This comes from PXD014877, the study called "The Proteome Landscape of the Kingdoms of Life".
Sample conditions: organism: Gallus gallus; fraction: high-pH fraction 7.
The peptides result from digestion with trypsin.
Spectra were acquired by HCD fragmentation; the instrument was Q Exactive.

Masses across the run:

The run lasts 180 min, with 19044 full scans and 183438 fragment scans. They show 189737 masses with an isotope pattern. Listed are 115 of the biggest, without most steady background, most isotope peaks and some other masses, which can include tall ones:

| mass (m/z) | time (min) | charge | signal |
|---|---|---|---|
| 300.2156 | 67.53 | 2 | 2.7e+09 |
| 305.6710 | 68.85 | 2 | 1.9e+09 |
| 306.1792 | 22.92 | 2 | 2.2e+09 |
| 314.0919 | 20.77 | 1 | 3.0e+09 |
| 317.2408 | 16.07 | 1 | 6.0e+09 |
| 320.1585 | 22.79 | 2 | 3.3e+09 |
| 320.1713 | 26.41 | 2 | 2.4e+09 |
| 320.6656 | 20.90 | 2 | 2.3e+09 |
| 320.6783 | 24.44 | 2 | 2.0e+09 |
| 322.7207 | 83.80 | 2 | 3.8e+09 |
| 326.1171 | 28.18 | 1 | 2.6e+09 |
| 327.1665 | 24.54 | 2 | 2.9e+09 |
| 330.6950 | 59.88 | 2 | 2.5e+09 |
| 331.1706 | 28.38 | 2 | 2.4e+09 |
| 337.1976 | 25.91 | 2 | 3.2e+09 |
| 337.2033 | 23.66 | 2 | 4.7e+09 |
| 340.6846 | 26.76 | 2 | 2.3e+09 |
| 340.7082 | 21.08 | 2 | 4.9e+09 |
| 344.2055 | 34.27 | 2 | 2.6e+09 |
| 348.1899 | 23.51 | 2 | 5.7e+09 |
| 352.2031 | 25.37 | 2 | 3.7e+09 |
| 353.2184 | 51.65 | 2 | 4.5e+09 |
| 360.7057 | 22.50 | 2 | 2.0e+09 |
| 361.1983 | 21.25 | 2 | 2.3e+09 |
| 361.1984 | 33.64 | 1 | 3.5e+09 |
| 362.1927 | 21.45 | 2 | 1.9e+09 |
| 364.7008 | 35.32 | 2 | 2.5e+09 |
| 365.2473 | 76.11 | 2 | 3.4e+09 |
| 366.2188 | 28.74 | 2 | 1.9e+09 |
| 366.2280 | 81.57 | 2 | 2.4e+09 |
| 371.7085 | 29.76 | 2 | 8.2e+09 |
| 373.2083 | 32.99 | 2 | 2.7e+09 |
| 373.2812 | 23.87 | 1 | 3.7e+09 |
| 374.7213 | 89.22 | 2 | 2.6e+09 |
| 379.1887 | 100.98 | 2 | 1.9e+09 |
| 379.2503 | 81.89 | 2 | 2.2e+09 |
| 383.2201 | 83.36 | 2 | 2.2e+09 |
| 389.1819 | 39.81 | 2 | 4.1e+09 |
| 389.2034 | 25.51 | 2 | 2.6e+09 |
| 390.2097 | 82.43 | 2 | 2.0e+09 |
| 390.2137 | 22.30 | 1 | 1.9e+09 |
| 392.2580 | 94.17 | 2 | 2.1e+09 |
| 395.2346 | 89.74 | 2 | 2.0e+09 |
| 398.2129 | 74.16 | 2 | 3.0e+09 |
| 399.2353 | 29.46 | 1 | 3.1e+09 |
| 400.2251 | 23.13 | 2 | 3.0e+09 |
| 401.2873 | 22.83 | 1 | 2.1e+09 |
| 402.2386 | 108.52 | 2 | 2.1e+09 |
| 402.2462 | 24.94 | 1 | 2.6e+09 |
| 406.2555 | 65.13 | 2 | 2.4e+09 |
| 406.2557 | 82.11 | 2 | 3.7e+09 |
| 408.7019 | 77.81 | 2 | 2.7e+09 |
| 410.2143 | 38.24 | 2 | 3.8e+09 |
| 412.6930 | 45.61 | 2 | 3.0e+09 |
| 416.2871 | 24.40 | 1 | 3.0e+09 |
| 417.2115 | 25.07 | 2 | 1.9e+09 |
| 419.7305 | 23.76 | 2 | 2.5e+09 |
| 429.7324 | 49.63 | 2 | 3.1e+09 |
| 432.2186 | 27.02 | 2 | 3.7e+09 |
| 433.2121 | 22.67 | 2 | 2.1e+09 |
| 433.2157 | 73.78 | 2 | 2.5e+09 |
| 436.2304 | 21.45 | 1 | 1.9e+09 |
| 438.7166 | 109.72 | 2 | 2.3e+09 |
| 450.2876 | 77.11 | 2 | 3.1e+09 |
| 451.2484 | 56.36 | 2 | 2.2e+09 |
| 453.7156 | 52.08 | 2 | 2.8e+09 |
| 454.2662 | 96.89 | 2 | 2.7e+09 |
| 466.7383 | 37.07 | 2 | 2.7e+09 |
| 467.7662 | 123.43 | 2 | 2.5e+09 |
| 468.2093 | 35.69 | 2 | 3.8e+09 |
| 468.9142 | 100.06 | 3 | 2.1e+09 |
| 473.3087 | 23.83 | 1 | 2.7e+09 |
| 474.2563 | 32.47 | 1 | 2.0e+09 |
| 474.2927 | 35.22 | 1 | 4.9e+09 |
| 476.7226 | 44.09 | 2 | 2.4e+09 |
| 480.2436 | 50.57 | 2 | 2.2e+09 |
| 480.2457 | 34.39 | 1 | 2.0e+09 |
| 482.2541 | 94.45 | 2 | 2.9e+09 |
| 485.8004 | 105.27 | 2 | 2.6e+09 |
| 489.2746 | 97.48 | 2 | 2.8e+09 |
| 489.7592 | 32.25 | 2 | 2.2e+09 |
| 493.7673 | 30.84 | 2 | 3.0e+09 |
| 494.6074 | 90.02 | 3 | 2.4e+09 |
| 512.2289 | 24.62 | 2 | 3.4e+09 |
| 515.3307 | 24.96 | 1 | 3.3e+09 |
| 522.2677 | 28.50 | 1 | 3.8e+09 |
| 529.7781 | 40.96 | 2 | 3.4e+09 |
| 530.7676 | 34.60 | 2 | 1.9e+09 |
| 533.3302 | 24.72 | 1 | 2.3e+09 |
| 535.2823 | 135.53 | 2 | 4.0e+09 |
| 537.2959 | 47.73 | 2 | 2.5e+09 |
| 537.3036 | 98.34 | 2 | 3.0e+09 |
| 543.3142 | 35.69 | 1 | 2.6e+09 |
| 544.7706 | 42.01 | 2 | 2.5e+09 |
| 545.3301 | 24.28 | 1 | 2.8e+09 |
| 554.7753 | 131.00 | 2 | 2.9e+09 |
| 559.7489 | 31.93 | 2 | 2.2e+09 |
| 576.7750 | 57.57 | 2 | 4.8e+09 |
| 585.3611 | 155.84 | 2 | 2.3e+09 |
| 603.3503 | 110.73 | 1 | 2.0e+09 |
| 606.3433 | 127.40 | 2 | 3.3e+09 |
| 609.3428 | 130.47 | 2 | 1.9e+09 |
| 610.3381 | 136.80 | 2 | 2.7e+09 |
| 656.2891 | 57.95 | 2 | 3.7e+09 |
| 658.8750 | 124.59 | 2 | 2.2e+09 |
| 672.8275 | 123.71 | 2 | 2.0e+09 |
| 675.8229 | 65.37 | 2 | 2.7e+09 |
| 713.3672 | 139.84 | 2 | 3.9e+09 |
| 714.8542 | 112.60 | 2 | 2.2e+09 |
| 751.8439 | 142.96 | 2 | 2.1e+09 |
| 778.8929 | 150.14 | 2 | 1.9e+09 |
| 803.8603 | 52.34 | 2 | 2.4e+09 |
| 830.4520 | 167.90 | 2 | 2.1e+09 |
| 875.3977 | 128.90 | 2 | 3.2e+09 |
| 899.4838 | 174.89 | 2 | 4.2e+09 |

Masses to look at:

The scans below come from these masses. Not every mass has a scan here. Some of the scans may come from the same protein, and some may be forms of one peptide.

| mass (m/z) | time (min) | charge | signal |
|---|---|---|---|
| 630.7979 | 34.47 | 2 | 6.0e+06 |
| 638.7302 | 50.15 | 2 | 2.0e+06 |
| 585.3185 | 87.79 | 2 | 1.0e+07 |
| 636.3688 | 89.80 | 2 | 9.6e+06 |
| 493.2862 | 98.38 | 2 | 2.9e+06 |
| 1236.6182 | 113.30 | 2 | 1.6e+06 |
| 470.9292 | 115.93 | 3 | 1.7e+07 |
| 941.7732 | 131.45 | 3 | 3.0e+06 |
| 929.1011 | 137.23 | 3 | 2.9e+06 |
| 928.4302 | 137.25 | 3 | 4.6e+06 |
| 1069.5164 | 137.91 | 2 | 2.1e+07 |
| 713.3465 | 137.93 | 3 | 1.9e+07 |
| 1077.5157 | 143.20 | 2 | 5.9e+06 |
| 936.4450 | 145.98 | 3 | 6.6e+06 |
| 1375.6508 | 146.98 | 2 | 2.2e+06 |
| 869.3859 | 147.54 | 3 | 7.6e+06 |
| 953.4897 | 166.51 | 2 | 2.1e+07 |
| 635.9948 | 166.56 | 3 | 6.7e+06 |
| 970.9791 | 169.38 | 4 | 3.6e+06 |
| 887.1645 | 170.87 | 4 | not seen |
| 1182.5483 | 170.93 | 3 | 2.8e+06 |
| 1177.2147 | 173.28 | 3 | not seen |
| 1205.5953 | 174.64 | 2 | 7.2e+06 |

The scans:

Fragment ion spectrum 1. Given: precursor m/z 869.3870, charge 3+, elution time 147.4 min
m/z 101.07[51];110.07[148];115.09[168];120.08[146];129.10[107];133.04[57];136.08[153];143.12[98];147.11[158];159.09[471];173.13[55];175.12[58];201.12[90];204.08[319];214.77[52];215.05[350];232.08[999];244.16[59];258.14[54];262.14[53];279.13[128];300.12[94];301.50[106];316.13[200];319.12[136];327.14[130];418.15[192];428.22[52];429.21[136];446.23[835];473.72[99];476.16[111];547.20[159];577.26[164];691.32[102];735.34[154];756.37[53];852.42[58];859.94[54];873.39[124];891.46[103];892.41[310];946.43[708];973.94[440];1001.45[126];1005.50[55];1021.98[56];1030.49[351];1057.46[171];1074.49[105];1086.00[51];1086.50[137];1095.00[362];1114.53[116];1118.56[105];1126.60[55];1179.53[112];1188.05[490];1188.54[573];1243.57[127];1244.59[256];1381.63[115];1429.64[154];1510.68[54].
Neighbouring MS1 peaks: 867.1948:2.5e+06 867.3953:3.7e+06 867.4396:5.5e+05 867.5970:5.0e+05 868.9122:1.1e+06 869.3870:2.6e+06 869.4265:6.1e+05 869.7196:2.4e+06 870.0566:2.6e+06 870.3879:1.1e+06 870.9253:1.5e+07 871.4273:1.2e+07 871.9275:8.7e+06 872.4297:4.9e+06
Peak annotations: [(147.11, "y1 +K"), (262.14, "y2 +D"), (446.23, "y4 +PS"), (577.26, "y5 +M"), (735.34, "y7 +GT"), (946.43, "y9 +PN"), (473.72, "y9^2+"), (1074.49, "y10 +Q"), (1244.59, "y12 +GI"), (1381.63, "y13 +H"), (691.32, "y13^2+"), (1510.68, "y14 +E"), (892.41, "y16^2+ +C(cam)L"), (973.94, "y17^2+ +Y"), (1030.49, "y18^2+ +L"), (1095.00, "y19^2+ +E"), (1188.05, "y20^2+ +W"), (232.08, "b2 +AC(cam)"), (418.15, "b3 +W"), (547.20, "b4 +E"), (129.10, "y1-18"), (428.22, "y4-18"), (1057.46, "y10-17"), (1021.98, "y18-17^2+"), (1086.00, "y19-18^2+"), (1086.50, "y19-17^2+"), (1179.53, "y20-17^2+"), (204.08, "a2"), (300.12, "internal PSD"), (316.13, "internal WE"), (429.21, "internal WEL"), (476.16, "internal C(cam)WE"), (101.07, "immonium Q"), (110.07, "immonium H"), (133.04, "immonium C(cam)"), (136.08, "immonium Y"), (159.09, "immonium W")]
Candidate sequences:
1. AC(cam)WELYC(cam)LEHGIQPNGTMPSDK [99%]

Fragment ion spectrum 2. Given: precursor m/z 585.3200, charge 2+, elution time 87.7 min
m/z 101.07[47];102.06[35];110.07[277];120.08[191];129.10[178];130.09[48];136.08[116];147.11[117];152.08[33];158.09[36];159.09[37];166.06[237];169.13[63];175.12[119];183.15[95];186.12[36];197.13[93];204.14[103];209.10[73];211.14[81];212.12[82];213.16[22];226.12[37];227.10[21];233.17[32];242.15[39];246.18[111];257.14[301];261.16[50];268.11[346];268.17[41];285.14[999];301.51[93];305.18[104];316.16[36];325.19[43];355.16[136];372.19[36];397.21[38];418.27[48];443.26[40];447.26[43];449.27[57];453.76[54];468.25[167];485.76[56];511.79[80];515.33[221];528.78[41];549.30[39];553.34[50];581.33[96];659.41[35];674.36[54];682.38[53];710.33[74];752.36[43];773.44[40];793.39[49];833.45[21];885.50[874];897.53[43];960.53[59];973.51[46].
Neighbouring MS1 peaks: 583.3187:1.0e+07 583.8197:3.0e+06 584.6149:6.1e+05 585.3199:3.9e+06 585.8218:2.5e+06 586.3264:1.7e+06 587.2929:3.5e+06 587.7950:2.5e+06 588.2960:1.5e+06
Peak annotations: [(147.11, "y1 +K"), (204.14, "y2 +G"), (305.18, "y3 +T"), (418.27, "y4 +I"), (659.41, "y6 +QL"), (885.50, "y8 +PE"), (443.26, "y8^2+"), (511.79, "y9^2+ +H"), (285.14, "b2 +FH"), (129.10, "y1-18"), (130.09, "y1-17"), (186.12, "y2-18"), (257.14, "a2"), (227.10, "internal PE"), (242.15, "internal QL"), (355.16, "internal PEQ"), (468.25, "internal PEQL"), (581.33, "internal PEQLI"), (682.38, "internal PEQLIT"), (101.07, "immonium Q"), (102.06, "immonium E"), (110.07, "immonium H"), (120.08, "immonium F")]
Candidate sequences:
1. FHPEQLITGK [50%]
2. FHPEQLLTGK [50%]
The sequence fits with Ile and with Leu.

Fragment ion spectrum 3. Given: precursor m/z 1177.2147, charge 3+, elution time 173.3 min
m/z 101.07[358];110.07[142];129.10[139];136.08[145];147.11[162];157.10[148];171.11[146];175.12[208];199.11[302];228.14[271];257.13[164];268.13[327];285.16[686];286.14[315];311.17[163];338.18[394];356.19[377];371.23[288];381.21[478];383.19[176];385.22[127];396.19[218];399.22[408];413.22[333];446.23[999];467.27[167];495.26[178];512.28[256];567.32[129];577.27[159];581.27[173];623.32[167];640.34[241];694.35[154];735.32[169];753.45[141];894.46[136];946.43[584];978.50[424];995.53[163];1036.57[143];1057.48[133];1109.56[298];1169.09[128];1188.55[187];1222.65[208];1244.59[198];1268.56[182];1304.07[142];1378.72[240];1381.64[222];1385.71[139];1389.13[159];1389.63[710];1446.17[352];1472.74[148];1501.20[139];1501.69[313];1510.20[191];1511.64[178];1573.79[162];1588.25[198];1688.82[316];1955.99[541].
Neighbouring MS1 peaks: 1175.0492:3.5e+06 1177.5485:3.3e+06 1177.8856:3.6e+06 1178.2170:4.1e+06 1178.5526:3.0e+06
Against scan 1, the neutral mass is about 923.48 Da heavier. The peaks in common include that scan's y1, y4, y5, y9, y12 and y13.
Peak annotations: [(147.11, "y1 +K"), (446.23, "y4 +PSD"), (577.27, "y5 +M"), (946.43, "y9"), (1244.59, "y12 +GIQ"), (1381.64, "y13 +H"), (157.10, "b2 +VG"), (285.16, "b3 +Q"), (356.19, "b4 +A"), (413.22, "b5 +G"), (512.28, "b6 +V"), (640.34, "b7 +Q"), (995.53, "b11"), (268.13, "b3-17"), (338.18, "b4-18"), (396.19, "b5-17"), (495.26, "b6-17"), (623.32, "b7-17"), (978.50, "b11-17"), (1389.63, "b25-17^2+"), (129.10, "a2"), (385.22, "a5"), (171.11, "internal IG"), (228.14, "internal VQ"), (257.13, "internal GQA"), (101.07, "immonium Q"), (110.07, "immonium H"), (136.08, "immonium Y")]
Candidate sequences:
1. VGQAGVQIGNAC(cam)WELYC(cam)LEHGIQPNGTMPSDK [90%]

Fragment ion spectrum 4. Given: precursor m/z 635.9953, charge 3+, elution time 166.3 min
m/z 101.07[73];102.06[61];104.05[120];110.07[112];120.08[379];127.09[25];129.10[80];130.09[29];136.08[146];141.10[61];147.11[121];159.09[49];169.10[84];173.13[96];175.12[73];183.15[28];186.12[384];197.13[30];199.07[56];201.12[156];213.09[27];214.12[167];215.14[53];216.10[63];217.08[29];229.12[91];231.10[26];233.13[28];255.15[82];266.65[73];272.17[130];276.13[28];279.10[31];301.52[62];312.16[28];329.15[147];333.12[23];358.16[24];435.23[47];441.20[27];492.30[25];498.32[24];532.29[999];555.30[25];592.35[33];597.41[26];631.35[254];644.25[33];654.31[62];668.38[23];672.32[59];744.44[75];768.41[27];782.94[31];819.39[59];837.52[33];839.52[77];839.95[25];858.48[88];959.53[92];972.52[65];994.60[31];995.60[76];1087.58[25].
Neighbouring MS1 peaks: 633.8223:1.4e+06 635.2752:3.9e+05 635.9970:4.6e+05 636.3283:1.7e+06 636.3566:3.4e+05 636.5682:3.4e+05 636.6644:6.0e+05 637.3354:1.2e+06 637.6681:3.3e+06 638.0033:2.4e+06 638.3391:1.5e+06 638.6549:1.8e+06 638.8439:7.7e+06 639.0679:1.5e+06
Peak annotations: [(175.12, "y1 +R"), (272.17, "y2 +P"), (435.23, "y3 +Y"), (532.29, "y4 +P"), (266.65, "y4^2+"), (631.35, "y5 +V"), (744.44, "y6 +L"), (858.48, "y7 +N"), (959.53, "y8 +T"), (1087.58, "y9 +Q"), (214.12, "b2 +NV"), (329.15, "b3 +D"), (672.32, "b6 +ITE"), (819.39, "b7 +F"), (255.15, "y2-17"), (654.31, "b6-18"), (186.12, "a2"), (197.13, "internal VP"), (201.12, "internal DI-28"), (213.09, "internal TE-18"), (215.14, "internal IT"), (216.10, "internal TN"), (229.12, "internal DI"), (231.10, "internal TE"), (276.13, "internal FQ"), (101.07, "immonium Q"), (102.06, "immonium E"), (120.08, "immonium F"), (136.08, "immonium Y")]
Candidate sequences:
1. NVDITEFQTNLVPYPR [50%]
2. NVDLTEFQTNLVPYPR [50%]
The sequence fits with Ile and with Leu.

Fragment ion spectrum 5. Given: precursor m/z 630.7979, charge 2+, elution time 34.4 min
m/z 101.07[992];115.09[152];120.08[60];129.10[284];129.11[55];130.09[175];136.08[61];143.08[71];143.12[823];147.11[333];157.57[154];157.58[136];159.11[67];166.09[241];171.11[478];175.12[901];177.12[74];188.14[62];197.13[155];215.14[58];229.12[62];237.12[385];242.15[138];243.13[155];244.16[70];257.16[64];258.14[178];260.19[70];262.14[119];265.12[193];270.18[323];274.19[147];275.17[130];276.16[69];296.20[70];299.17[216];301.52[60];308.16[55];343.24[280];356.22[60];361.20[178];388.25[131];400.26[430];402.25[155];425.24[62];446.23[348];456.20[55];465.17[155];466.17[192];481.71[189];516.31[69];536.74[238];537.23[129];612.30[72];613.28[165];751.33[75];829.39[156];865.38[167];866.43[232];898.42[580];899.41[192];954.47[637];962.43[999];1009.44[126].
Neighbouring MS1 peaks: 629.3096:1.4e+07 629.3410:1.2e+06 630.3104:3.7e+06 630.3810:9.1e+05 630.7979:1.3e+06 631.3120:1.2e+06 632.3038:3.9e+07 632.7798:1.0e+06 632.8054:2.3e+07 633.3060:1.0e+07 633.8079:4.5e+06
Against scan 1, the neutral mass is about 1345.56 Da lighter. Recurring here: scan 1's y1, y2 and y4.
Peak annotations: [(147.11, "y1 +K"), (262.14, "y2 +D"), (446.23, "y4 +PS"), (751.33, "y7 +GTM(ox)"), (865.38, "y8 +N"), (962.43, "y9 +P"), (481.71, "y9^2+"), (171.11, "b2 +GI"), (299.17, "b3 +Q"), (129.10, "y1-18"), (130.09, "y1-17"), (898.42, "y9-64"), (536.74, "y10-18^2+"), (537.23, "y10-17^2+"), (143.12, "a2"), (101.07, "immonium Q")]
Candidate sequences:
1. GIQPNGTM(ox)PSDK [99%]

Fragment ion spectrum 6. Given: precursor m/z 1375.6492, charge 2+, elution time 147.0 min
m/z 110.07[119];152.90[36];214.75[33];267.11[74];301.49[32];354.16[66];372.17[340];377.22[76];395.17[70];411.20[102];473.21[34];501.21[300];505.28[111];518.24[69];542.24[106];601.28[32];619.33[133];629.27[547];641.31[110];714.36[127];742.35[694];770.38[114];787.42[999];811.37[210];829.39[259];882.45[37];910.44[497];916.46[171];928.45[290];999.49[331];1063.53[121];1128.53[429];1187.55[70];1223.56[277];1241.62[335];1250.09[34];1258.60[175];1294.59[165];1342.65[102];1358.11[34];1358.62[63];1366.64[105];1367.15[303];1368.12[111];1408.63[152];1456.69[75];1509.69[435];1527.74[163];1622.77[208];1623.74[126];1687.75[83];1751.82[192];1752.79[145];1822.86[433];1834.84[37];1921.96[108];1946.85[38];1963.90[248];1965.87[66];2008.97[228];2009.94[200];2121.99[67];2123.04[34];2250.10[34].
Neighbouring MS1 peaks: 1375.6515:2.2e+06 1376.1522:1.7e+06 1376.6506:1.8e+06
Peak annotations: [(377.22, "y3 +MVK"), (505.28, "y4 +Q"), (619.33, "y5 +N"), (787.42, "y7 +PA"), (916.46, "y8 +E"), (1063.53, "y9 +F"), (1223.56, "y10 +C(cam)"), (1294.59, "y11 +A"), (1408.63, "y12 +N"), (1509.69, "y13 +T"), (1622.77, "y14 +I"), (1751.82, "y15 +E"), (1822.86, "y16 +A"), (2008.97, "y18 +SV"), (2250.10, "y20 +QL"), (1258.60, "y22^2+ +HE"), (372.17, "b3 +AYH"), (501.21, "b4 +E"), (629.27, "b5 +Q"), (742.35, "b6 +L"), (829.39, "b7 +S"), (928.45, "b8 +V"), (999.49, "b9 +A"), (1128.53, "b10 +E"), (1241.62, "b11 +I"), (1342.65, "b12 +T"), (1456.69, "b13 +N"), (1527.74, "b14 +A"), (1687.75, "b15 +C(cam)"), (1834.84, "b16 +F"), (1963.90, "b17 +E"), (1187.55, "b21^2+"), (770.38, "y7-17"), (1250.09, "y22-17^2+"), (354.16, "b3-18"), (811.37, "b7-18"), (910.44, "b8-18"), (1946.85, "b17-17"), (473.21, "a4"), (601.28, "a5"), (714.36, "a6"), (1366.64, "precursor-18^2+"), (1367.15, "precursor-17^2+"), (267.11, "internal HE"), (395.17, "internal HEQ"), (411.20, "internal PANQ"), (542.24, "internal PANQM"), (641.31, "internal PANQMV"), (110.07, "immonium H")]
Candidate sequences:
1. AYHEQLSVAEITNAC(cam)FEPANQMVK [99%]

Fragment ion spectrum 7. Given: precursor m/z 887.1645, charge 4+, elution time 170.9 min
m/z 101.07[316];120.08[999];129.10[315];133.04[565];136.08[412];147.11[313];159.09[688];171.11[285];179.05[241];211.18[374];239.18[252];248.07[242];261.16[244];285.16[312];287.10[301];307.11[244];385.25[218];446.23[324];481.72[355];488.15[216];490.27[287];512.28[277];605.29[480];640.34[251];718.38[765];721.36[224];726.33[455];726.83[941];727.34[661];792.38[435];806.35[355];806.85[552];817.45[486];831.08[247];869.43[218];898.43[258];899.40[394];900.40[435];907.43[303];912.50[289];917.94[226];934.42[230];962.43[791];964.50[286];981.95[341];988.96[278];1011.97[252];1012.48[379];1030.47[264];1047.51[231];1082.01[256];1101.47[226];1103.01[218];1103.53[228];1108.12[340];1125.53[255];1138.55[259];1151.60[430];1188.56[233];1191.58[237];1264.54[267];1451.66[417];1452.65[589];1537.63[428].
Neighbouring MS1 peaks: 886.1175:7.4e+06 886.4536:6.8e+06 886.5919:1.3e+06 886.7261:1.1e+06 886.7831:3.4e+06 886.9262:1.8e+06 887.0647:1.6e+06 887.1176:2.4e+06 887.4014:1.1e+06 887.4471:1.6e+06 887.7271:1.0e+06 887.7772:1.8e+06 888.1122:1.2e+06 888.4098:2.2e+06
Against scan 3, this peptide measures about 16.01 Da heavier. Shared peaks include that scan's b3, b6, b7, y1 and y4. Moved by the same mass: scan 3's y9 to 962.43.
Peak annotations: [(147.11, "y1 +K"), (446.23, "y4 +PSD"), (962.43, "y9"), (481.72, "y9^2+"), (900.40, "y16^2+"), (981.95, "y17^2+ +Y"), (1103.01, "y19^2+ +EL"), (285.16, "b3 +VGQ"), (512.28, "b6 +AGV"), (640.34, "b7 +Q"), (898.43, "y9-64"), (1138.55, "b12-17"), (1452.65, "b14-18"), (129.10, "a2"), (101.07, "immonium Q"), (133.04, "immonium C(cam)"), (136.08, "immonium Y"), (159.09, "immonium W")]
Candidate sequences:
1. VGQAGVQIGNAC(cam)WELYC(cam)LEHGIQPNGTM(ox)PSDK [90%]

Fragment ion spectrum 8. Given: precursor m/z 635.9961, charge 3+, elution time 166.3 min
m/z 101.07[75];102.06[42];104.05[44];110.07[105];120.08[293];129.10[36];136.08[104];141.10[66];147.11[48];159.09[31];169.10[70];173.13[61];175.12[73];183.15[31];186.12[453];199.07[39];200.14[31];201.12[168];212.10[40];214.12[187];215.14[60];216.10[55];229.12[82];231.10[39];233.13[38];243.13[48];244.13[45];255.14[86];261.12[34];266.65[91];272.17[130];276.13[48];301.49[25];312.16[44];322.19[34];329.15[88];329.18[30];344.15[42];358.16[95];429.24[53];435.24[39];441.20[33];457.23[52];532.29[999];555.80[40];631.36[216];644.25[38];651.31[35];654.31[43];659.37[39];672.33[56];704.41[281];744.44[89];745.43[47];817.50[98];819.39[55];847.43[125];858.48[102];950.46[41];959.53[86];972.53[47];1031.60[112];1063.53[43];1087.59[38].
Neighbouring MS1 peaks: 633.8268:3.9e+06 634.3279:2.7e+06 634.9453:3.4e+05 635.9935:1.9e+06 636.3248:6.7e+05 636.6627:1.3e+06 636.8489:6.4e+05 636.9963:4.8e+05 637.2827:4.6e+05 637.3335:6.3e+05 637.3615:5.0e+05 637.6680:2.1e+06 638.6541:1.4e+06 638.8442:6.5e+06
Peak annotations: [(175.12, "y1 +R"), (272.17, "y2 +P"), (435.24, "y3 +Y"), (532.29, "y4 +P"), (266.65, "y4^2+"), (631.36, "y5 +V"), (744.44, "y6 +L"), (858.48, "y7 +N"), (959.53, "y8 +T"), (1087.59, "y9 +Q"), (214.12, "b2 +NV"), (329.15, "b3 +D"), (672.33, "b6 +ITE"), (819.39, "b7 +F"), (255.14, "y2-17"), (654.31, "b6-18"), (186.12, "a2"), (201.12, "internal DI-28"), (215.14, "internal IT"), (216.10, "internal TN"), (229.12, "internal DI"), (231.10, "internal TE"), (233.13, "internal PY-28"), (261.12, "internal PY"), (276.13, "internal FQ"), (329.18, "internal TNL"), (429.24, "internal VDIT"), (101.07, "immonium Q"), (102.06, "immonium E"), (120.08, "immonium F"), (136.08, "immonium Y")]
Candidate sequences:
1. NVDITEFQTNLVPYPR [50%]
2. NVDLTEFQTNLVPYPR [50%]
The sequence fits with Ile and with Leu.

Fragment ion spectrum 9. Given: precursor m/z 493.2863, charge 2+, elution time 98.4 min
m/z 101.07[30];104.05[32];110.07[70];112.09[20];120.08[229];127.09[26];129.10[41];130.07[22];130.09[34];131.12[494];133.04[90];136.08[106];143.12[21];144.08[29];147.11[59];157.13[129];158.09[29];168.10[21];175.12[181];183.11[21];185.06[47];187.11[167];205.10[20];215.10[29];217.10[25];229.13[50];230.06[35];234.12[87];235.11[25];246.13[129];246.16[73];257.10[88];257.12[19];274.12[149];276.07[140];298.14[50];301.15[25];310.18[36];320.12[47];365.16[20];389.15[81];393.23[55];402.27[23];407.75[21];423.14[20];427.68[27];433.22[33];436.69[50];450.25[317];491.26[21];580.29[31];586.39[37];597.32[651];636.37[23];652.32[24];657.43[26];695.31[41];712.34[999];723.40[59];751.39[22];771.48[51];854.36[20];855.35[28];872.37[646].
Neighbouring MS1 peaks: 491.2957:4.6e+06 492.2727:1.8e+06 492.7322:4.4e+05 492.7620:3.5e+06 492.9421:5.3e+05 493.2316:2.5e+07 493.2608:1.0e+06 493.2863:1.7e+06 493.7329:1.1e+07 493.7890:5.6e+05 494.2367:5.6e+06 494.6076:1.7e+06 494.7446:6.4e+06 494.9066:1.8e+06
Peak annotations: [(147.11, "y1 +K"), (402.27, "y4 +AAI"), (586.39, "y6 +AI"), (657.43, "y7 +A"), (771.48, "y8 +N"), (215.10, "b2 +DV"), (129.10, "y1-18"), (130.09, "y1-17"), (187.11, "a2"), (301.15, "a3")]
Candidate sequences:
1. DVNAAIAAIK [90%]

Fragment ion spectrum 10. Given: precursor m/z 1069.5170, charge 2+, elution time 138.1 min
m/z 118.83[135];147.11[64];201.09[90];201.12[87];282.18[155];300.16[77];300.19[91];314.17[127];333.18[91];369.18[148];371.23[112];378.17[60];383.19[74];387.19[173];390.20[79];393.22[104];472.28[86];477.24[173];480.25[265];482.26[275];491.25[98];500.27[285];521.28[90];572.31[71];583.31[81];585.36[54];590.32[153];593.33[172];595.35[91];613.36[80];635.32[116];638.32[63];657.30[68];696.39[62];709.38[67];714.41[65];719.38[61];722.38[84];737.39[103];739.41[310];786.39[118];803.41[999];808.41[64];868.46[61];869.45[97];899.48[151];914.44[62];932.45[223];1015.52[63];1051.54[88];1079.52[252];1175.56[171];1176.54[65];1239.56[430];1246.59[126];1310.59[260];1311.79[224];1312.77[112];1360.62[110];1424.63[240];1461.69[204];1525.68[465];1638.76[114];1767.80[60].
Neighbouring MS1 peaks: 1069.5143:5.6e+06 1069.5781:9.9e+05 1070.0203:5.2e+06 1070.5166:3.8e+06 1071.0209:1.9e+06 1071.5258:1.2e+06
Peak annotations: [(147.11, "y1 +K"), (393.22, "y3 +M(ox)V"), (521.28, "y4 +Q"), (635.32, "y5 +N"), (803.41, "y7 +PA"), (932.45, "y8 +E"), (1079.52, "y9 +F"), (1239.56, "y10 +C(cam)"), (1310.59, "y11 +A"), (1424.63, "y12 +N"), (1525.68, "y13 +T"), (1638.76, "y14 +I"), (1767.80, "y15 +E"), (201.12, "b2 +LS"), (300.19, "b3 +V"), (371.23, "b4 +A"), (500.27, "b5 +E"), (613.36, "b6 +I"), (714.41, "b7 +T"), (899.48, "b9 +NA"), (739.41, "y7-64"), (786.39, "y7-17"), (868.46, "y8-64"), (914.44, "y8-18"), (1015.52, "y9-64"), (1175.56, "y10-64"), (1246.59, "y11-64"), (1360.62, "y12-64"), (1461.69, "y13-64"), (282.18, "b3-18"), (482.26, "b5-18"), (595.35, "b6-18"), (696.39, "b7-18"), (472.28, "a5"), (585.36, "a6"), (201.09, "internal AE"), (300.16, "internal VAE"), (314.17, "internal AEI"), (387.19, "internal SVAE")]
Candidate sequences:
1. LSVAEITNAC(cam)FEPANQM(ox)VK [99%]

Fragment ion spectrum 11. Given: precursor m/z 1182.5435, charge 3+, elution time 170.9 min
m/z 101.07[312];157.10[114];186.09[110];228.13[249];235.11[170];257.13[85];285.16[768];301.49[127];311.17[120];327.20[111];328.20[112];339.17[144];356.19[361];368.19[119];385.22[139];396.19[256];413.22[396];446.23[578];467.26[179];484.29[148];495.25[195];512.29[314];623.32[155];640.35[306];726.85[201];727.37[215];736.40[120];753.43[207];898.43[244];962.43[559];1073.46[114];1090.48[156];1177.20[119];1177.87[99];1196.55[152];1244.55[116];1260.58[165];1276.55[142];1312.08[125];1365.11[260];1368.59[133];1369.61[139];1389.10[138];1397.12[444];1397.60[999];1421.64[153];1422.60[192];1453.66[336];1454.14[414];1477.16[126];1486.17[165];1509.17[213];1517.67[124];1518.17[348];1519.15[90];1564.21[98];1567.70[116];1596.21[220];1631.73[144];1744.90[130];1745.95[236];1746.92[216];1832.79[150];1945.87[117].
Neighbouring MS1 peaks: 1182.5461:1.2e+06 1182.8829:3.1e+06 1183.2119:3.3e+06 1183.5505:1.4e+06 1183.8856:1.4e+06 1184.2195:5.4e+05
The same neutral mass as scan 7, in a different charge state and at about the same time. The peaks in common include that scan's b3, b6, b7, y4 and y9.
Peak annotations: [(446.23, "y4"), (962.43, "y9"), (1090.48, "y10 +Q"), (1260.58, "y12 +GI"), (1368.59, "y23^2+"), (1397.12, "y24^2+ +G"), (1453.66, "y25^2+ +I"), (1517.67, "y26^2+ +Q"), (157.10, "b2 +VG"), (285.16, "b3 +Q"), (356.19, "b4 +A"), (413.22, "b5 +G"), (512.29, "b6 +V"), (640.35, "b7 +Q"), (753.43, "b8 +I"), (898.43, "y9-64"), (1073.46, "y10-17"), (1945.87, "y17-17"), (1365.11, "y24-64^2+"), (1509.17, "y26-17^2+"), (339.17, "b4-17"), (396.19, "b5-17"), (495.25, "b6-17"), (623.32, "b7-17"), (736.40, "b8-17"), (328.20, "a4"), (385.22, "a5"), (484.29, "a6"), (186.09, "internal GQ"), (228.13, "internal VQ"), (257.13, "internal GQA"), (101.07, "immonium Q"), (1518.17, "y26^2+ isotope")]
Candidate sequences:
1. VGQAGVQIGNAC(cam)WELYC(cam)LEHGIQPNGTM(ox)PSDK [90%]

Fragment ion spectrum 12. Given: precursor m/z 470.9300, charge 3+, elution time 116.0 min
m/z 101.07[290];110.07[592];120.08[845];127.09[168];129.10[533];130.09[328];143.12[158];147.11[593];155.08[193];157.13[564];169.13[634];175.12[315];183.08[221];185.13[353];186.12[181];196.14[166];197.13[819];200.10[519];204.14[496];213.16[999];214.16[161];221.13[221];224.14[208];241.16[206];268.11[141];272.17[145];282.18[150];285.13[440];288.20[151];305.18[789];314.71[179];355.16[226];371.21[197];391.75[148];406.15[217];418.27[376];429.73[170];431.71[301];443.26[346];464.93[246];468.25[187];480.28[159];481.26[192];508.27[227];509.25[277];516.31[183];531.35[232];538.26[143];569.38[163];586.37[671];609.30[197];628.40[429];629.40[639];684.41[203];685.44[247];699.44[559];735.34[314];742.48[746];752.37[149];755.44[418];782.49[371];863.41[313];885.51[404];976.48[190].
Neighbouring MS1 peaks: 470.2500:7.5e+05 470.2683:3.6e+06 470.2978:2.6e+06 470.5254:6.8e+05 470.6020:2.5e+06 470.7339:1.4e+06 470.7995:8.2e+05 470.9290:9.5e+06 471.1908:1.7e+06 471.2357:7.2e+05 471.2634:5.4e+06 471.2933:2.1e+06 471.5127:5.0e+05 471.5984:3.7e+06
Peak annotations: [(147.11, "y1 +K"), (204.14, "y2 +G"), (305.18, "y3 +T"), (418.27, "y4 +I"), (531.35, "y5 +L"), (885.51, "y8 +PEQ"), (443.26, "y8^2+"), (752.37, "b6"), (129.10, "y1-18"), (130.09, "y1-17"), (186.12, "y2-18"), (224.14, "b2-18"), (371.21, "b3-18"), (508.27, "b4-18"), (509.25, "b4-17"), (735.34, "b6-17"), (863.41, "b7-17"), (431.71, "b7-18^2+"), (976.48, "b8-17"), (101.07, "a1"), (464.93, "precursor-18^3+"), (355.16, "internal PEQ"), (468.25, "internal PEQL"), (110.07, "immonium H"), (120.08, "immonium F")]
Candidate sequences:
1. QLFHPEQLITGK [98%]

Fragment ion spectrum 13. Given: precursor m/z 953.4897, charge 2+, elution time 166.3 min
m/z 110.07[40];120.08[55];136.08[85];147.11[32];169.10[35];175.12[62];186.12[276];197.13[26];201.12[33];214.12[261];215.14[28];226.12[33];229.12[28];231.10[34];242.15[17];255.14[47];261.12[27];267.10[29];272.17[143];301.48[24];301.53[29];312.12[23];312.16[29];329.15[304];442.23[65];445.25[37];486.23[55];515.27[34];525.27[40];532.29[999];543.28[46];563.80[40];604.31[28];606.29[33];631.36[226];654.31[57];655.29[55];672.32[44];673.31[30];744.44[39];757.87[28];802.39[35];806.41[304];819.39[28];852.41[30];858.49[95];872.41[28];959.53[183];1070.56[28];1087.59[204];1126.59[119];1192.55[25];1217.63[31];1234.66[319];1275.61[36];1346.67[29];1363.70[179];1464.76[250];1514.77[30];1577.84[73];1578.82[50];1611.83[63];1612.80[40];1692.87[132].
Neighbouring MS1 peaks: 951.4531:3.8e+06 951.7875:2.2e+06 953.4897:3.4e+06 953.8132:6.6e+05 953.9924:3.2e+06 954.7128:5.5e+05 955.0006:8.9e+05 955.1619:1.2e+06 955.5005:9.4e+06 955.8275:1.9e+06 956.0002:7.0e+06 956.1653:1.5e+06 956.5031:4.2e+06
Peak annotations: [(175.12, "y1 +R"), (272.17, "y2 +P"), (532.29, "y4 +PY"), (631.36, "y5 +V"), (744.44, "y6 +L"), (858.49, "y7 +N"), (959.53, "y8 +T"), (1087.59, "y9 +Q"), (1234.66, "y10 +F"), (1363.70, "y11 +E"), (1464.76, "y12 +T"), (1577.84, "y13 +I"), (1692.87, "y14 +D"), (214.12, "b2 +NV"), (329.15, "b3 +D"), (442.23, "b4 +I"), (543.28, "b5 +T"), (672.32, "b6 +E"), (819.39, "b7 +F"), (255.14, "y2-17"), (1070.56, "y9-17"), (1217.63, "y10-17"), (1346.67, "y11-17"), (312.12, "b3-17"), (525.27, "b5-18"), (654.31, "b6-18"), (655.29, "b6-17"), (186.12, "a2"), (197.13, "internal VP"), (201.12, "internal DI-28"), (215.14, "internal IT"), (229.12, "internal DI"), (231.10, "internal TE"), (261.12, "internal PY"), (120.08, "immonium F"), (136.08, "immonium Y")]
Candidate sequences:
1. NVDITEFQTNLVPYPR [50%]
2. NVDLTEFQTNLVPYPR [50%]
The sequence fits with Ile and with Leu.

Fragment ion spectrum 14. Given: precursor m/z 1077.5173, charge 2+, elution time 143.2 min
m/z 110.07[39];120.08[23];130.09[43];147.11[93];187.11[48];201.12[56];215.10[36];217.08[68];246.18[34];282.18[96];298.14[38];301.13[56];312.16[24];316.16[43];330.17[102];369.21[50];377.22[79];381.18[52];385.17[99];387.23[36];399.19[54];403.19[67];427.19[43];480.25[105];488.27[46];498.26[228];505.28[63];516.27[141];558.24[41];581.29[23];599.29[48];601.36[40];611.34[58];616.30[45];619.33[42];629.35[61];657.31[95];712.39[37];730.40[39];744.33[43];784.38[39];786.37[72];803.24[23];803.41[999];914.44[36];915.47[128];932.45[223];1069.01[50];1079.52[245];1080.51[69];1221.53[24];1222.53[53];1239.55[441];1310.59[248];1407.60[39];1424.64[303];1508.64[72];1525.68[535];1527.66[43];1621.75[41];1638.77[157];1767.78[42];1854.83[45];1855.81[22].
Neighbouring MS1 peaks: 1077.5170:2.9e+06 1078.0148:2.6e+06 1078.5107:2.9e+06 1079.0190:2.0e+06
Peak annotations: [(147.11, "y1 +K"), (246.18, "y2 +V"), (377.22, "y3 +M"), (505.28, "y4 +Q"), (619.33, "y5 +N"), (803.41, "y7 +PS"), (932.45, "y8 +E"), (1079.52, "y9 +F"), (1239.55, "y10 +C(cam)"), (1310.59, "y11 +A"), (1424.64, "y12 +N"), (1525.68, "y13 +T"), (1638.77, "y14 +I"), (1854.83, "y16 +SE"), (201.12, "b2 +LS"), (387.23, "b4 +VS"), (516.27, "b5 +E"), (629.35, "b6 +I"), (730.40, "b7 +T"), (915.47, "b9 +NA"), (130.09, "y1-17"), (786.37, "y7-17"), (914.44, "y8-18"), (1221.53, "y10-18"), (1222.53, "y10-17"), (1407.60, "y12-17"), (1508.64, "y13-17"), (1621.75, "y14-17"), (282.18, "b3-18"), (369.21, "b4-18"), (498.26, "b5-18"), (611.34, "b6-18"), (712.39, "b7-18"), (488.27, "a5"), (601.36, "a6"), (1069.01, "precursor-17^2+"), (187.11, "internal SV"), (217.08, "internal SE"), (312.16, "internal SEI-18"), (330.17, "internal SEI"), (427.19, "internal PSNQ"), (558.24, "internal PSNQM"), (657.31, "internal PSNQMV"), (120.08, "immonium F")]
Candidate sequences:
1. LSVSEITNAC(cam)FEPSNQMVK [99%]

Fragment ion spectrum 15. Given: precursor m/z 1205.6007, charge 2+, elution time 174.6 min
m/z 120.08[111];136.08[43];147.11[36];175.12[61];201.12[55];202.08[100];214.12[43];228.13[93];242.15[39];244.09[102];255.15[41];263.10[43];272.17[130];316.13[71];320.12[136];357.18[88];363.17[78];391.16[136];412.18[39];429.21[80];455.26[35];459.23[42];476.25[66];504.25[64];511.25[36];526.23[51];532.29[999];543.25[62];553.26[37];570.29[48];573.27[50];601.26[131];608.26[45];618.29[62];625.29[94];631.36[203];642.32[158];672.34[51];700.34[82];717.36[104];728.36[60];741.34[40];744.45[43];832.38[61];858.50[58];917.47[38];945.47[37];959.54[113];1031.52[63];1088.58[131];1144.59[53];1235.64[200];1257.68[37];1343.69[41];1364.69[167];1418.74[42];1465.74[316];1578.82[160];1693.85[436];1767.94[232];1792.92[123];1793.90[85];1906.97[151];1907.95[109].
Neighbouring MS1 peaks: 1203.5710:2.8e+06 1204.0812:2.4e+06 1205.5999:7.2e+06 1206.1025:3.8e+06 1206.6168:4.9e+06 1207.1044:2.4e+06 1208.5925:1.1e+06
Peak annotations: [(175.12, "y1 +R"), (272.17, "y2 +P"), (532.29, "y4 +PY"), (631.36, "y5 +V"), (744.45, "y6 +L"), (858.50, "y7 +N"), (959.54, "y8 +T"), (1088.58, "y9 +Q(deam)"), (1235.64, "y10 +F"), (1364.69, "y11 +E"), (1465.74, "y12 +T"), (1578.82, "y13 +I"), (1693.85, "y14 +D"), (1792.92, "y15 +V"), (1906.97, "y16 +N"), (263.10, "b2 +FD"), (320.12, "b3 +G"), (391.16, "b4 +A"), (504.25, "b5 +I"), (618.29, "b6 +N"), (717.36, "b7 +V"), (832.38, "b8 +D"), (945.47, "b9 +I"), (255.15, "y2-17"), (601.26, "b6-17"), (700.34, "b7-17"), (363.17, "a4"), (476.25, "a5"), (917.47, "a9"), (214.12, "internal NV"), (228.13, "internal IN"), (242.15, "internal GAI"), (244.09, "internal DGA"), (357.18, "internal DGAI"), (120.08, "immonium F"), (136.08, "immonium Y")]
Candidate sequences:
1. FDGAINVDITEFQ(deam)TNLVPYPR [50%]
2. FDGALNVDLTEFQ(deam)TNLVPYPR [50%]
The sequence fits with Ile and with Leu.

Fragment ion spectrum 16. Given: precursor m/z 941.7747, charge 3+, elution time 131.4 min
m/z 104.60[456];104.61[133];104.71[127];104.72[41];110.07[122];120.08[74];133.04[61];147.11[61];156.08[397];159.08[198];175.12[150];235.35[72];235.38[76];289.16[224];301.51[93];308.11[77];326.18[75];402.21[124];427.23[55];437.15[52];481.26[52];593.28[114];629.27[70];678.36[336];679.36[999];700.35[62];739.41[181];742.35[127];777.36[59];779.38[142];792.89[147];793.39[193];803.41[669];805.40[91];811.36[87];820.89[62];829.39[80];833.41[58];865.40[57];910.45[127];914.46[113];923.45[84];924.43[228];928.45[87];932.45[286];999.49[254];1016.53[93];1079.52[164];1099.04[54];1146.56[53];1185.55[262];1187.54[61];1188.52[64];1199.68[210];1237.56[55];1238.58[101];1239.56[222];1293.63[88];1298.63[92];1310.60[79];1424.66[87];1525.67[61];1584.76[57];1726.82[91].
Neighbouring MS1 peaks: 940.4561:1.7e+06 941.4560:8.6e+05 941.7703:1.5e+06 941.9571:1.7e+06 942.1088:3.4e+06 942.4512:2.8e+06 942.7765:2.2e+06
Compared with scan 6, this peptide measures about 73.02 Da heavier. Shared peaks include that scan's b5, b6, b7, b8 and b9.
Peak annotations: [(147.11, "y1 +K"), (803.41, "y7"), (402.21, "y7^2+"), (932.45, "y8 +E"), (1079.52, "y9 +F"), (1239.56, "y10 +C(cam)"), (1310.60, "y11 +A"), (1424.66, "y12 +N"), (1525.67, "y13 +T"), (629.27, "b5"), (742.35, "b6 +L"), (829.39, "b7 +S"), (928.45, "b8 +V"), (999.49, "b9 +A"), (1185.55, "b10 +E(cam)"), (593.28, "b10^2+"), (1298.63, "b11 +I"), (700.35, "b12^2+ +T"), (1584.76, "b14 +NA"), (792.89, "b14^2+"), (739.41, "y7-64"), (914.46, "y8-18"), (811.36, "b7-18"), (910.45, "b8-18"), (437.15, "internal C(cam)FE"), (110.07, "immonium H"), (120.08, "immonium F"), (133.04, "immonium C(cam)"), (793.39, "b14^2+ isotope")]
Candidate sequences:
1. AYHEQLSVAE(cam)ITNAC(cam)FEPANQM(ox)VK [90%]

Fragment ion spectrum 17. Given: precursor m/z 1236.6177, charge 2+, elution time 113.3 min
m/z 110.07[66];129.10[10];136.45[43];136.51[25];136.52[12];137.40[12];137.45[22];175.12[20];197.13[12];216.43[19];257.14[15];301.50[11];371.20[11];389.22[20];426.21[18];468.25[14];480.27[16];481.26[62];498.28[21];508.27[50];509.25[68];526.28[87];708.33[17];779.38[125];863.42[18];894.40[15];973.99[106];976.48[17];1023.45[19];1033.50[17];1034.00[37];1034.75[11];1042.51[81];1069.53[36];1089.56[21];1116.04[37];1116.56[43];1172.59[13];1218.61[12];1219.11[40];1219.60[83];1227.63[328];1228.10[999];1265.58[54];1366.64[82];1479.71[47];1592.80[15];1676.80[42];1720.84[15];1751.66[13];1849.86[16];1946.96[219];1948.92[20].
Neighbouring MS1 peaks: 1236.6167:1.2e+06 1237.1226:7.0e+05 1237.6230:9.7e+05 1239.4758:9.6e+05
Relative to scan 12, the neutral mass is about 1061.45 Da heavier. Shifted by that mass: scan 12's y2 to 1265.58 (y11 here), y3 to 1366.64 (y12 here), y4 to 1479.71 (y13 here), y5 to 1592.80 (y14 here), y8 to 1946.96 (y17 here).
Peak annotations: [(175.12, "y1 +R"), (708.33, "y6"), (779.38, "y7 +A"), (894.40, "y8 +D"), (1023.45, "y9 +E"), (1265.58, "y11 +GK(cam)"), (1366.64, "y12 +T"), (1479.71, "y13 +I"), (1592.80, "y14 +L"), (1720.84, "y15 +Q"), (1946.96, "y17 +PE"), (973.99, "y17^2+"), (1042.51, "y18^2+ +H"), (1116.04, "y19^2+ +F"), (1172.59, "y20^2+ +L"), (389.22, "b3 +QLF"), (526.28, "b4 +H"), (1033.50, "y18-18^2+"), (1034.00, "y18-17^2+"), (371.20, "b3-18"), (508.27, "b4-18"), (509.25, "b4-17"), (976.48, "b8-17"), (1089.56, "b9-17"), (1676.80, "b14-17"), (498.28, "a4"), (1227.63, "precursor-18^2+"), (1228.10, "precursor-17^2+"), (468.25, "internal PEQL"), (110.07, "immonium H")]
Candidate sequences:
1. QLFHPEQLITGK(cam)EDAANNYAR [75%]

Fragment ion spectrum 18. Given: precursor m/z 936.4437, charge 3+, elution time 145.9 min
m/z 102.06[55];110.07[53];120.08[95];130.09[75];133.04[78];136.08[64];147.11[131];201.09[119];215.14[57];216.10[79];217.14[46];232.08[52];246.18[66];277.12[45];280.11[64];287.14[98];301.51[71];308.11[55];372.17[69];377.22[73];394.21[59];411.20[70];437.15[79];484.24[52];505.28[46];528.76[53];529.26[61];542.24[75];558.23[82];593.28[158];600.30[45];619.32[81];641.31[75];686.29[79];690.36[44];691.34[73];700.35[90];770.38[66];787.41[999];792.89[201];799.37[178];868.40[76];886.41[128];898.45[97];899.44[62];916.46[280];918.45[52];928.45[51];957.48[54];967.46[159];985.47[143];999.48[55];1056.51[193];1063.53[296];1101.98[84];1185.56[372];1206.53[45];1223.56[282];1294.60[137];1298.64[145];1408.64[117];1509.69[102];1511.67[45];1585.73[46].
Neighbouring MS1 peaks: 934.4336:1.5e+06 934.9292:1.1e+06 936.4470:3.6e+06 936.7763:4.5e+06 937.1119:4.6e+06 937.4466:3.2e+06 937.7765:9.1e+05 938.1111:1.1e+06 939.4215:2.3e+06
Against scan 6, the neutral mass is about 57.03 Da heavier. Shared peaks include that scan's y5, y7, y8, y9, y10, y11, y12 and y13. Moved by the same mass: scan 6's b4 to 558.23, b5 to 686.29, b6 to 799.37, b7 to 886.41, b8 to 985.47.
Peak annotations: [(147.11, "y1 +K"), (246.18, "y2 +V"), (377.22, "y3 +M"), (505.28, "y4 +Q"), (619.32, "y5 +N"), (690.36, "y6 +A"), (787.41, "y7 +P"), (394.21, "y7^2+"), (916.46, "y8 +E"), (1063.53, "y9 +F"), (1223.56, "y10 +C(cam)"), (1294.60, "y11 +A"), (1408.64, "y12 +N"), (1509.69, "y13 +T"), (372.17, "b3 +AYH"), (558.23, "b4 +E(cam)"), (686.29, "b5 +Q"), (799.37, "b6 +L"), (886.41, "b7 +S"), (985.47, "b8 +V"), (1056.51, "b9 +A"), (528.76, "b9^2+"), (1185.56, "b10 +E"), (593.28, "b10^2+"), (1298.64, "b11 +I"), (700.35, "b12^2+ +T"), (792.89, "b14^2+ +NA"), (130.09, "y1-17"), (770.38, "y7-17"), (898.45, "y8-18"), (1206.53, "y10-17"), (868.40, "b7-18"), (967.46, "b8-18"), (484.24, "b8-18^2+"), (641.31, "b11-17^2+"), (691.34, "b12-18^2+"), (957.48, "a8"), (201.09, "internal AE"), (215.14, "internal IT"), (216.10, "internal TN"), (232.08, "internal AC(cam)"), (277.12, "internal FE"), (280.11, "internal C(cam)F-28"), (287.14, "internal TNA"), (308.11, "internal C(cam)F"), (411.20, "internal PANQ"), (437.15, "internal C(cam)FE"), (542.24, "internal PANQM"), (102.06, "immonium E"), (110.07, "immonium H"), (120.08, "immonium F"), (133.04, "immonium C(cam)"), (136.08, "immonium Y"), (529.26, "b9^2+ isotope")]
Candidate sequences:
1. AYHE(cam)QLSVAEITNAC(cam)FEPANQMVK [70%]
2. AYH(cam)EQLSVAEITNAC(cam)FEPANQMVK [15%]
3. (cam)-AYHEQLSVAEITNAC(cam)FEPANQMVK [5%]
The doubt is over which residue is modified.

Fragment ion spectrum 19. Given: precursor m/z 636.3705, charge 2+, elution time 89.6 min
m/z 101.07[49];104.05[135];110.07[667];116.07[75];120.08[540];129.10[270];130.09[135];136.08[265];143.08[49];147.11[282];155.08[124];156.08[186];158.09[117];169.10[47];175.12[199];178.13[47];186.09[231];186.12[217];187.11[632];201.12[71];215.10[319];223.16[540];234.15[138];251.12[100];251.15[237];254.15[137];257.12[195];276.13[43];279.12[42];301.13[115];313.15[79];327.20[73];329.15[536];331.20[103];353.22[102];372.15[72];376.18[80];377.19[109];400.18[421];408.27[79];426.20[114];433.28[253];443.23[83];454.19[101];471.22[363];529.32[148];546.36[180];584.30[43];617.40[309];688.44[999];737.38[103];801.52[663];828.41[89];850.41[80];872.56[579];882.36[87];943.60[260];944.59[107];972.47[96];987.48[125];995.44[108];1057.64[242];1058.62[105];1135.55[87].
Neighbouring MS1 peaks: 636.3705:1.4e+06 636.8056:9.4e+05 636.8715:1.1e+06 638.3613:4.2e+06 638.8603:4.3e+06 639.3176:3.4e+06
Compared with scan 9, this peptide measures about 286.17 Da heavier. Recurring here: that scan's b2 and y1. Shifted by that mass: that scan's y4 to 688.44 (y6 here), y6 to 872.56 (y8 here), y7 to 943.60 (y9 here), y8 to 1057.64 (y10 here).
Peak annotations: [(147.11, "y1 +K"), (433.28, "y3 +K(cam)T"), (546.36, "y4 +I"), (617.40, "y5 +A"), (688.44, "y6 +A"), (801.52, "y7 +I"), (872.56, "y8 +A"), (943.60, "y9 +A"), (1057.64, "y10 +N"), (529.32, "y10^2+"), (215.10, "b2 +DV"), (329.15, "b3 +N"), (400.18, "b4 +A"), (471.22, "b5 +A"), (584.30, "b6 +I"), (129.10, "y1-18"), (130.09, "y1-17"), (454.19, "b5-17"), (187.11, "a2"), (443.23, "a5"), (143.08, "internal AA"), (158.09, "internal NA-28"), (186.09, "internal NA"), (257.12, "internal NAA"), (327.20, "internal AAIA")]
Candidate sequences:
1. DVNAAIAAIK(cam)TK [75%]

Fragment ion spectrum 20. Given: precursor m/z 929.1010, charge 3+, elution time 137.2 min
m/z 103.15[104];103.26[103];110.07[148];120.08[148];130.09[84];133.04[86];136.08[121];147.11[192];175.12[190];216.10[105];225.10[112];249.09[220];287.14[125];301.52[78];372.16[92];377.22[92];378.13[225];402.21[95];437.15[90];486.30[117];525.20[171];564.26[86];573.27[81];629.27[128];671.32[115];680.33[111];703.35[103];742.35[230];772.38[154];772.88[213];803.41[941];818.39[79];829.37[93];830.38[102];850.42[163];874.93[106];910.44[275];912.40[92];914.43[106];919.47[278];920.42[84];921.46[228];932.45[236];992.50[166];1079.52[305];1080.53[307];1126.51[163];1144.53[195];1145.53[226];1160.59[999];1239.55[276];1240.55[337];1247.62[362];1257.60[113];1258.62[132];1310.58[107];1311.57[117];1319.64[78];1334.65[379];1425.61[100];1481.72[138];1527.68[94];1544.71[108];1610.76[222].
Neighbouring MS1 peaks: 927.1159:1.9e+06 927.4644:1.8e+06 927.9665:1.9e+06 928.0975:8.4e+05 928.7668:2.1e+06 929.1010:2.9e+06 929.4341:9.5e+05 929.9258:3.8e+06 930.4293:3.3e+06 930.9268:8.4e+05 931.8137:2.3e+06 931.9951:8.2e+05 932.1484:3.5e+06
Peak annotations: [(147.11, "y1 +K"), (377.22, "y3 +MV"), (803.41, "y7"), (402.21, "y7^2+"), (932.45, "y8 +E"), (1079.52, "y9 +F"), (1239.55, "y10 +C(cam)"), (1310.58, "y11 +A"), (372.16, "b3 +AYH"), (629.27, "b5 +EQ"), (742.35, "b6 +L"), (829.37, "b7 +S"), (1144.53, "b10 +VSE"), (1257.60, "b11 +I"), (772.38, "b14^2+ +TNA"), (130.09, "y1-17"), (914.43, "y8-18"), (910.44, "b8-18"), (1126.51, "b10-18"), (564.26, "b10-17^2+"), (671.32, "b12-17^2+"), (287.14, "internal TNA"), (437.15, "internal C(cam)FE"), (110.07, "immonium H"), (120.08, "immonium F"), (133.04, "immonium C(cam)"), (136.08, "immonium Y"), (772.88, "b14^2+ isotope"), (830.38, "b7 isotope"), (1080.53, "y9 isotope"), (1145.53, "b10 isotope"), (1240.55, "y10 isotope"), (1311.57, "y11 isotope")]
Candidate sequences:
1. AYHEQLSVSEITNAC(cam)FEPSNQMVK picked at isotope +3 [55%]
2. AYHEQLSVSEITN(deam)AC(cam)FEPSNQMVK picked at isotope +2 [45%]
The extra dalton could be deamidation or an isotope peak.

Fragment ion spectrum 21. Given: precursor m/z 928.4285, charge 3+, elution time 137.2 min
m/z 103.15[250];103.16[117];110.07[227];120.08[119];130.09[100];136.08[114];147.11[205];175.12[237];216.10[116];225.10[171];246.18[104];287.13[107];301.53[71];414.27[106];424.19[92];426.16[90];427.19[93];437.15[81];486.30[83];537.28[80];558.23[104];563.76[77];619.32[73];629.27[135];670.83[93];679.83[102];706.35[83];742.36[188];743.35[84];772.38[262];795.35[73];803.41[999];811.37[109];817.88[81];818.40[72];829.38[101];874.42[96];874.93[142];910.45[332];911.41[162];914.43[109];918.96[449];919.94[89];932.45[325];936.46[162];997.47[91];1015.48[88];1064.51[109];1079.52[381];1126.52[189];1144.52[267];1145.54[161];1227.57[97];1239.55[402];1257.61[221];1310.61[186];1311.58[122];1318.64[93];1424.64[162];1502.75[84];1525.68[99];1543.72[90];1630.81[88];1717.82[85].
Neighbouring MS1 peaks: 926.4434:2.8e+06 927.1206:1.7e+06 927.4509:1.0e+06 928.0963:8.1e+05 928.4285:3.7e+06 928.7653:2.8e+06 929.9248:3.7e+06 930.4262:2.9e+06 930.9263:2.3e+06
Peak annotations: [(147.11, "y1 +K"), (246.18, "y2 +V"), (619.32, "y5 +NQM"), (706.35, "y6 +S"), (803.41, "y7 +P"), (932.45, "y8 +E"), (1079.52, "y9 +F"), (1239.55, "y10 +C(cam)"), (1310.61, "y11 +A"), (1424.64, "y12 +N"), (1525.68, "y13 +T"), (629.27, "b5"), (742.36, "b6 +L"), (829.38, "b7 +S"), (1015.48, "b9 +VS"), (1144.52, "b10 +E"), (1257.61, "b11 +I"), (679.83, "b12^2+ +T"), (1543.72, "b14 +NA"), (772.38, "b14^2+"), (130.09, "y1-17"), (914.43, "y8-18"), (811.37, "b7-18"), (910.45, "b8-18"), (997.47, "b9-18"), (1126.52, "b10-18"), (563.76, "b10-18^2+"), (670.83, "b12-18^2+"), (216.10, "internal TN"), (287.13, "internal TNA"), (437.15, "internal C(cam)FE"), (558.23, "internal YHEQ"), (110.07, "immonium H"), (120.08, "immonium F"), (136.08, "immonium Y")]
Candidate sequences:
1. AYHEQLSVSEITNAC(cam)FEPSNQMVK picked at isotope +1 [98%]

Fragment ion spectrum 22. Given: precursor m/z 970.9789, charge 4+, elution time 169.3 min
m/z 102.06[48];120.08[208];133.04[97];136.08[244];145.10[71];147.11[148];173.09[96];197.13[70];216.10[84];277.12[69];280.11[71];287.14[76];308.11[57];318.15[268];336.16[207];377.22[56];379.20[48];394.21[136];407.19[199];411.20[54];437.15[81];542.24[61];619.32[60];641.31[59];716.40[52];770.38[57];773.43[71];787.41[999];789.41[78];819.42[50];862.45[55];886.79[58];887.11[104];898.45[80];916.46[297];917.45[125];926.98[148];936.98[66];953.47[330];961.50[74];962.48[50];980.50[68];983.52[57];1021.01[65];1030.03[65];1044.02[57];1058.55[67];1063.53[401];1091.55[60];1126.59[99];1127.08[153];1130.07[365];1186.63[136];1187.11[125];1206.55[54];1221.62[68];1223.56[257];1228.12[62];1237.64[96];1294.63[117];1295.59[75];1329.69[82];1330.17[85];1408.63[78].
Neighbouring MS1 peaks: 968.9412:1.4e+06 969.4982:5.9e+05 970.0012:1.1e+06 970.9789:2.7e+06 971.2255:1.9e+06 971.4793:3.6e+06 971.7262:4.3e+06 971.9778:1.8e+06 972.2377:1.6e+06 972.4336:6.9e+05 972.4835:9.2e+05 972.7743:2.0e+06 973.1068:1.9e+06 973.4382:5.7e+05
Against scan 6, this peptide measures about 1130.60 Da heavier. Recurring here: that scan's y3, y5, y7, y8, y9, y10 and y12.
Peak annotations: [(147.11, "y1 +K"), (377.22, "y3 +MV"), (619.32, "y5 +NQ"), (787.41, "y7 +PA"), (394.21, "y7^2+"), (916.46, "y8 +E"), (1063.53, "y9 +F"), (1223.56, "y10 +C(cam)"), (1408.63, "y12 +NA"), (173.09, "b2 +AT"), (336.16, "b3 +Y"), (407.19, "b4 +A"), (716.40, "b7 +PVI"), (936.98, "b17^2+"), (980.50, "b18^2+ +S"), (1030.03, "b19^2+ +V"), (1130.07, "b21^2+ +AE"), (886.79, "b25^3+"), (898.45, "y8-18"), (318.15, "b3-18"), (1021.01, "b19-18^2+"), (1228.12, "b23-18^2+"), (145.10, "a2"), (379.20, "a4"), (197.13, "internal PV"), (216.10, "internal TN"), (277.12, "internal FE"), (280.11, "internal C(cam)F-28"), (287.14, "internal TNA"), (308.11, "internal C(cam)F"), (411.20, "internal PANQ"), (437.15, "internal C(cam)FE"), (542.24, "internal PANQM"), (641.31, "internal PANQMV"), (102.06, "immonium E"), (120.08, "immonium F"), (133.04, "immonium C(cam)"), (136.08, "immonium Y"), (887.11, "b25^3+ isotope")]
Candidate sequences:
1. ATYAPVISAEKAYHEQLSVAEITNAC(cam)FEPANQMVK [99%]

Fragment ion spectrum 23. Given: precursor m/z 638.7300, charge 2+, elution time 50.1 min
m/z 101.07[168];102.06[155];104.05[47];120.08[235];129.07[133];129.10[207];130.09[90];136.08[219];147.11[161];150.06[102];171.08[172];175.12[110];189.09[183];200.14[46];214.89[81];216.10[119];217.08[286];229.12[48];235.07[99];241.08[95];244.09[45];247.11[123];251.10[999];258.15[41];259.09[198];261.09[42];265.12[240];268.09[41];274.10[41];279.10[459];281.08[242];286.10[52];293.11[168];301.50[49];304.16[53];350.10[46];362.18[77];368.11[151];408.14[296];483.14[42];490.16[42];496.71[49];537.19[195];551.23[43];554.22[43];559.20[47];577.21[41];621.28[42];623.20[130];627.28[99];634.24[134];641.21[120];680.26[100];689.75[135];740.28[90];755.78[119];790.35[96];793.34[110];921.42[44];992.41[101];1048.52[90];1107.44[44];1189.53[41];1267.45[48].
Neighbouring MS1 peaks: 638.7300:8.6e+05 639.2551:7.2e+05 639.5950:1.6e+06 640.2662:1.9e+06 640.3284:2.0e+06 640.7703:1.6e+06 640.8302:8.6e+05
Peak annotations: [(281.08, "y2 +M(ox)D"), (368.11, "y3 +S"), (483.14, "y4 +D"), (641.21, "y6 +GT"), (740.28, "y7 +V"), (279.10, "b2 +DY"), (408.14, "b3 +E"), (537.19, "b4 +E"), (217.08, "y2-64"), (350.10, "y3-18"), (577.21, "y6-64"), (623.20, "y6-18"), (261.09, "b2-18"), (251.10, "a2"), (258.15, "internal VGT"), (274.10, "internal GTD"), (102.06, "immonium E"), (104.05, "immonium M"), (136.08, "immonium Y")]
Candidate sequences:
1. DYEEVGTDSM(ox)D [99%]

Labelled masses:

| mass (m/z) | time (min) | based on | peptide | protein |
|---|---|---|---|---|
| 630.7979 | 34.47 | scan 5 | GIQPNGTM(ox)PSDK | a variant or close relative of TUBA1A |
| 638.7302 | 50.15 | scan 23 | DYEEVGTDSM(ox)D | a variant or close relative of TUBA1A |
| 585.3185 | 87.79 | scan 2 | FHPEQLITGK (I or L uncertain) | TUBA1A (or a close relative) |
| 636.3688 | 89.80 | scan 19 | DVNAAIAAIK(cam)TK (uncertain) | a variant or close relative of TUBA1A, if the peptide is right |
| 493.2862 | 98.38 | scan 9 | DVNAAIAAIK | a variant or close relative of TUBA1A |
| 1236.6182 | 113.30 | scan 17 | QLFHPEQLITGK(cam)EDAANNYAR (uncertain) | TUBA1A (or a close relative), if the peptide is right |
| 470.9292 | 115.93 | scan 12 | QLFHPEQLITGK | TUBA1A (or a close relative) |
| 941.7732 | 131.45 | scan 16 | AYHEQLSVAE(cam)ITNAC(cam)FEPANQM(ox)VK | TUBA1A (or a close relative) |
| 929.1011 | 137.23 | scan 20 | AYHEQLSVSEITNAC(cam)FEPSNQMVK picked at isotope +3 (uncertain) | a variant or close relative of TUBA1A |
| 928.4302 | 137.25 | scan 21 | AYHEQLSVSEITNAC(cam)FEPSNQMVK picked at isotope +1 | a variant or close relative of TUBA1A |
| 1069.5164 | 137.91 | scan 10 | LSVAEITNAC(cam)FEPANQM(ox)VK | TUBA1A (or a close relative) |
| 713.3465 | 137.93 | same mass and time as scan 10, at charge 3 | LSVAEITNAC(cam)FEPANQM(ox)VK | TUBA1A (or a close relative) |
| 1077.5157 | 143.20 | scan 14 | LSVSEITNAC(cam)FEPSNQMVK | a variant or close relative of TUBA1A |
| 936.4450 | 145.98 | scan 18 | AYHE(cam)QLSVAEITNAC(cam)FEPANQMVK (site uncertain) | TUBA1A (or a close relative) |
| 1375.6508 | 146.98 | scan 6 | AYHEQLSVAEITNAC(cam)FEPANQMVK | TUBA1A (or a close relative) |
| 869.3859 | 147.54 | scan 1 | AC(cam)WELYC(cam)LEHGIQPNGTMPSDK | a variant or close relative of TUBA1A |
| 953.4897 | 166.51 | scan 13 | NVDITEFQTNLVPYPR (I or L uncertain) | TUBA1A (or a close relative) |
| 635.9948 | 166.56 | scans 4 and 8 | NVDITEFQTNLVPYPR (I or L uncertain) | TUBA1A (or a close relative) |
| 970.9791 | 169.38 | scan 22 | ATYAPVISAEKAYHEQLSVAEITNAC(cam)FEPANQMVK | TUBA1A (or a close relative) |
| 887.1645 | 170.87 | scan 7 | VGQAGVQIGNAC(cam)WELYC(cam)LEHGIQPNGTM(ox)PSDK | a variant or close relative of TUBA1A |
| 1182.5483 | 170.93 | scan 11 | VGQAGVQIGNAC(cam)WELYC(cam)LEHGIQPNGTM(ox)PSDK | a variant or close relative of TUBA1A |
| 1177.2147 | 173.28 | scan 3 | VGQAGVQIGNAC(cam)WELYC(cam)LEHGIQPNGTMPSDK | a variant or close relative of TUBA1A |
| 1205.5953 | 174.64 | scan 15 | FDGAINVDITEFQ(deam)TNLVPYPR (I or L uncertain) | TUBA1A (or a close relative) |

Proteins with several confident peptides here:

- Scans 1, 2, 3, 4, 5, 6, 7, 8, 9, 10, 11, 12, 13, 14, 15, 16, 18, 20, 21, 22 and 23: 14 peptides of Tubulin alpha-1A chain (TUBA1A, P02552) or of its close relatives. Scans 17 and 19 may belong here too.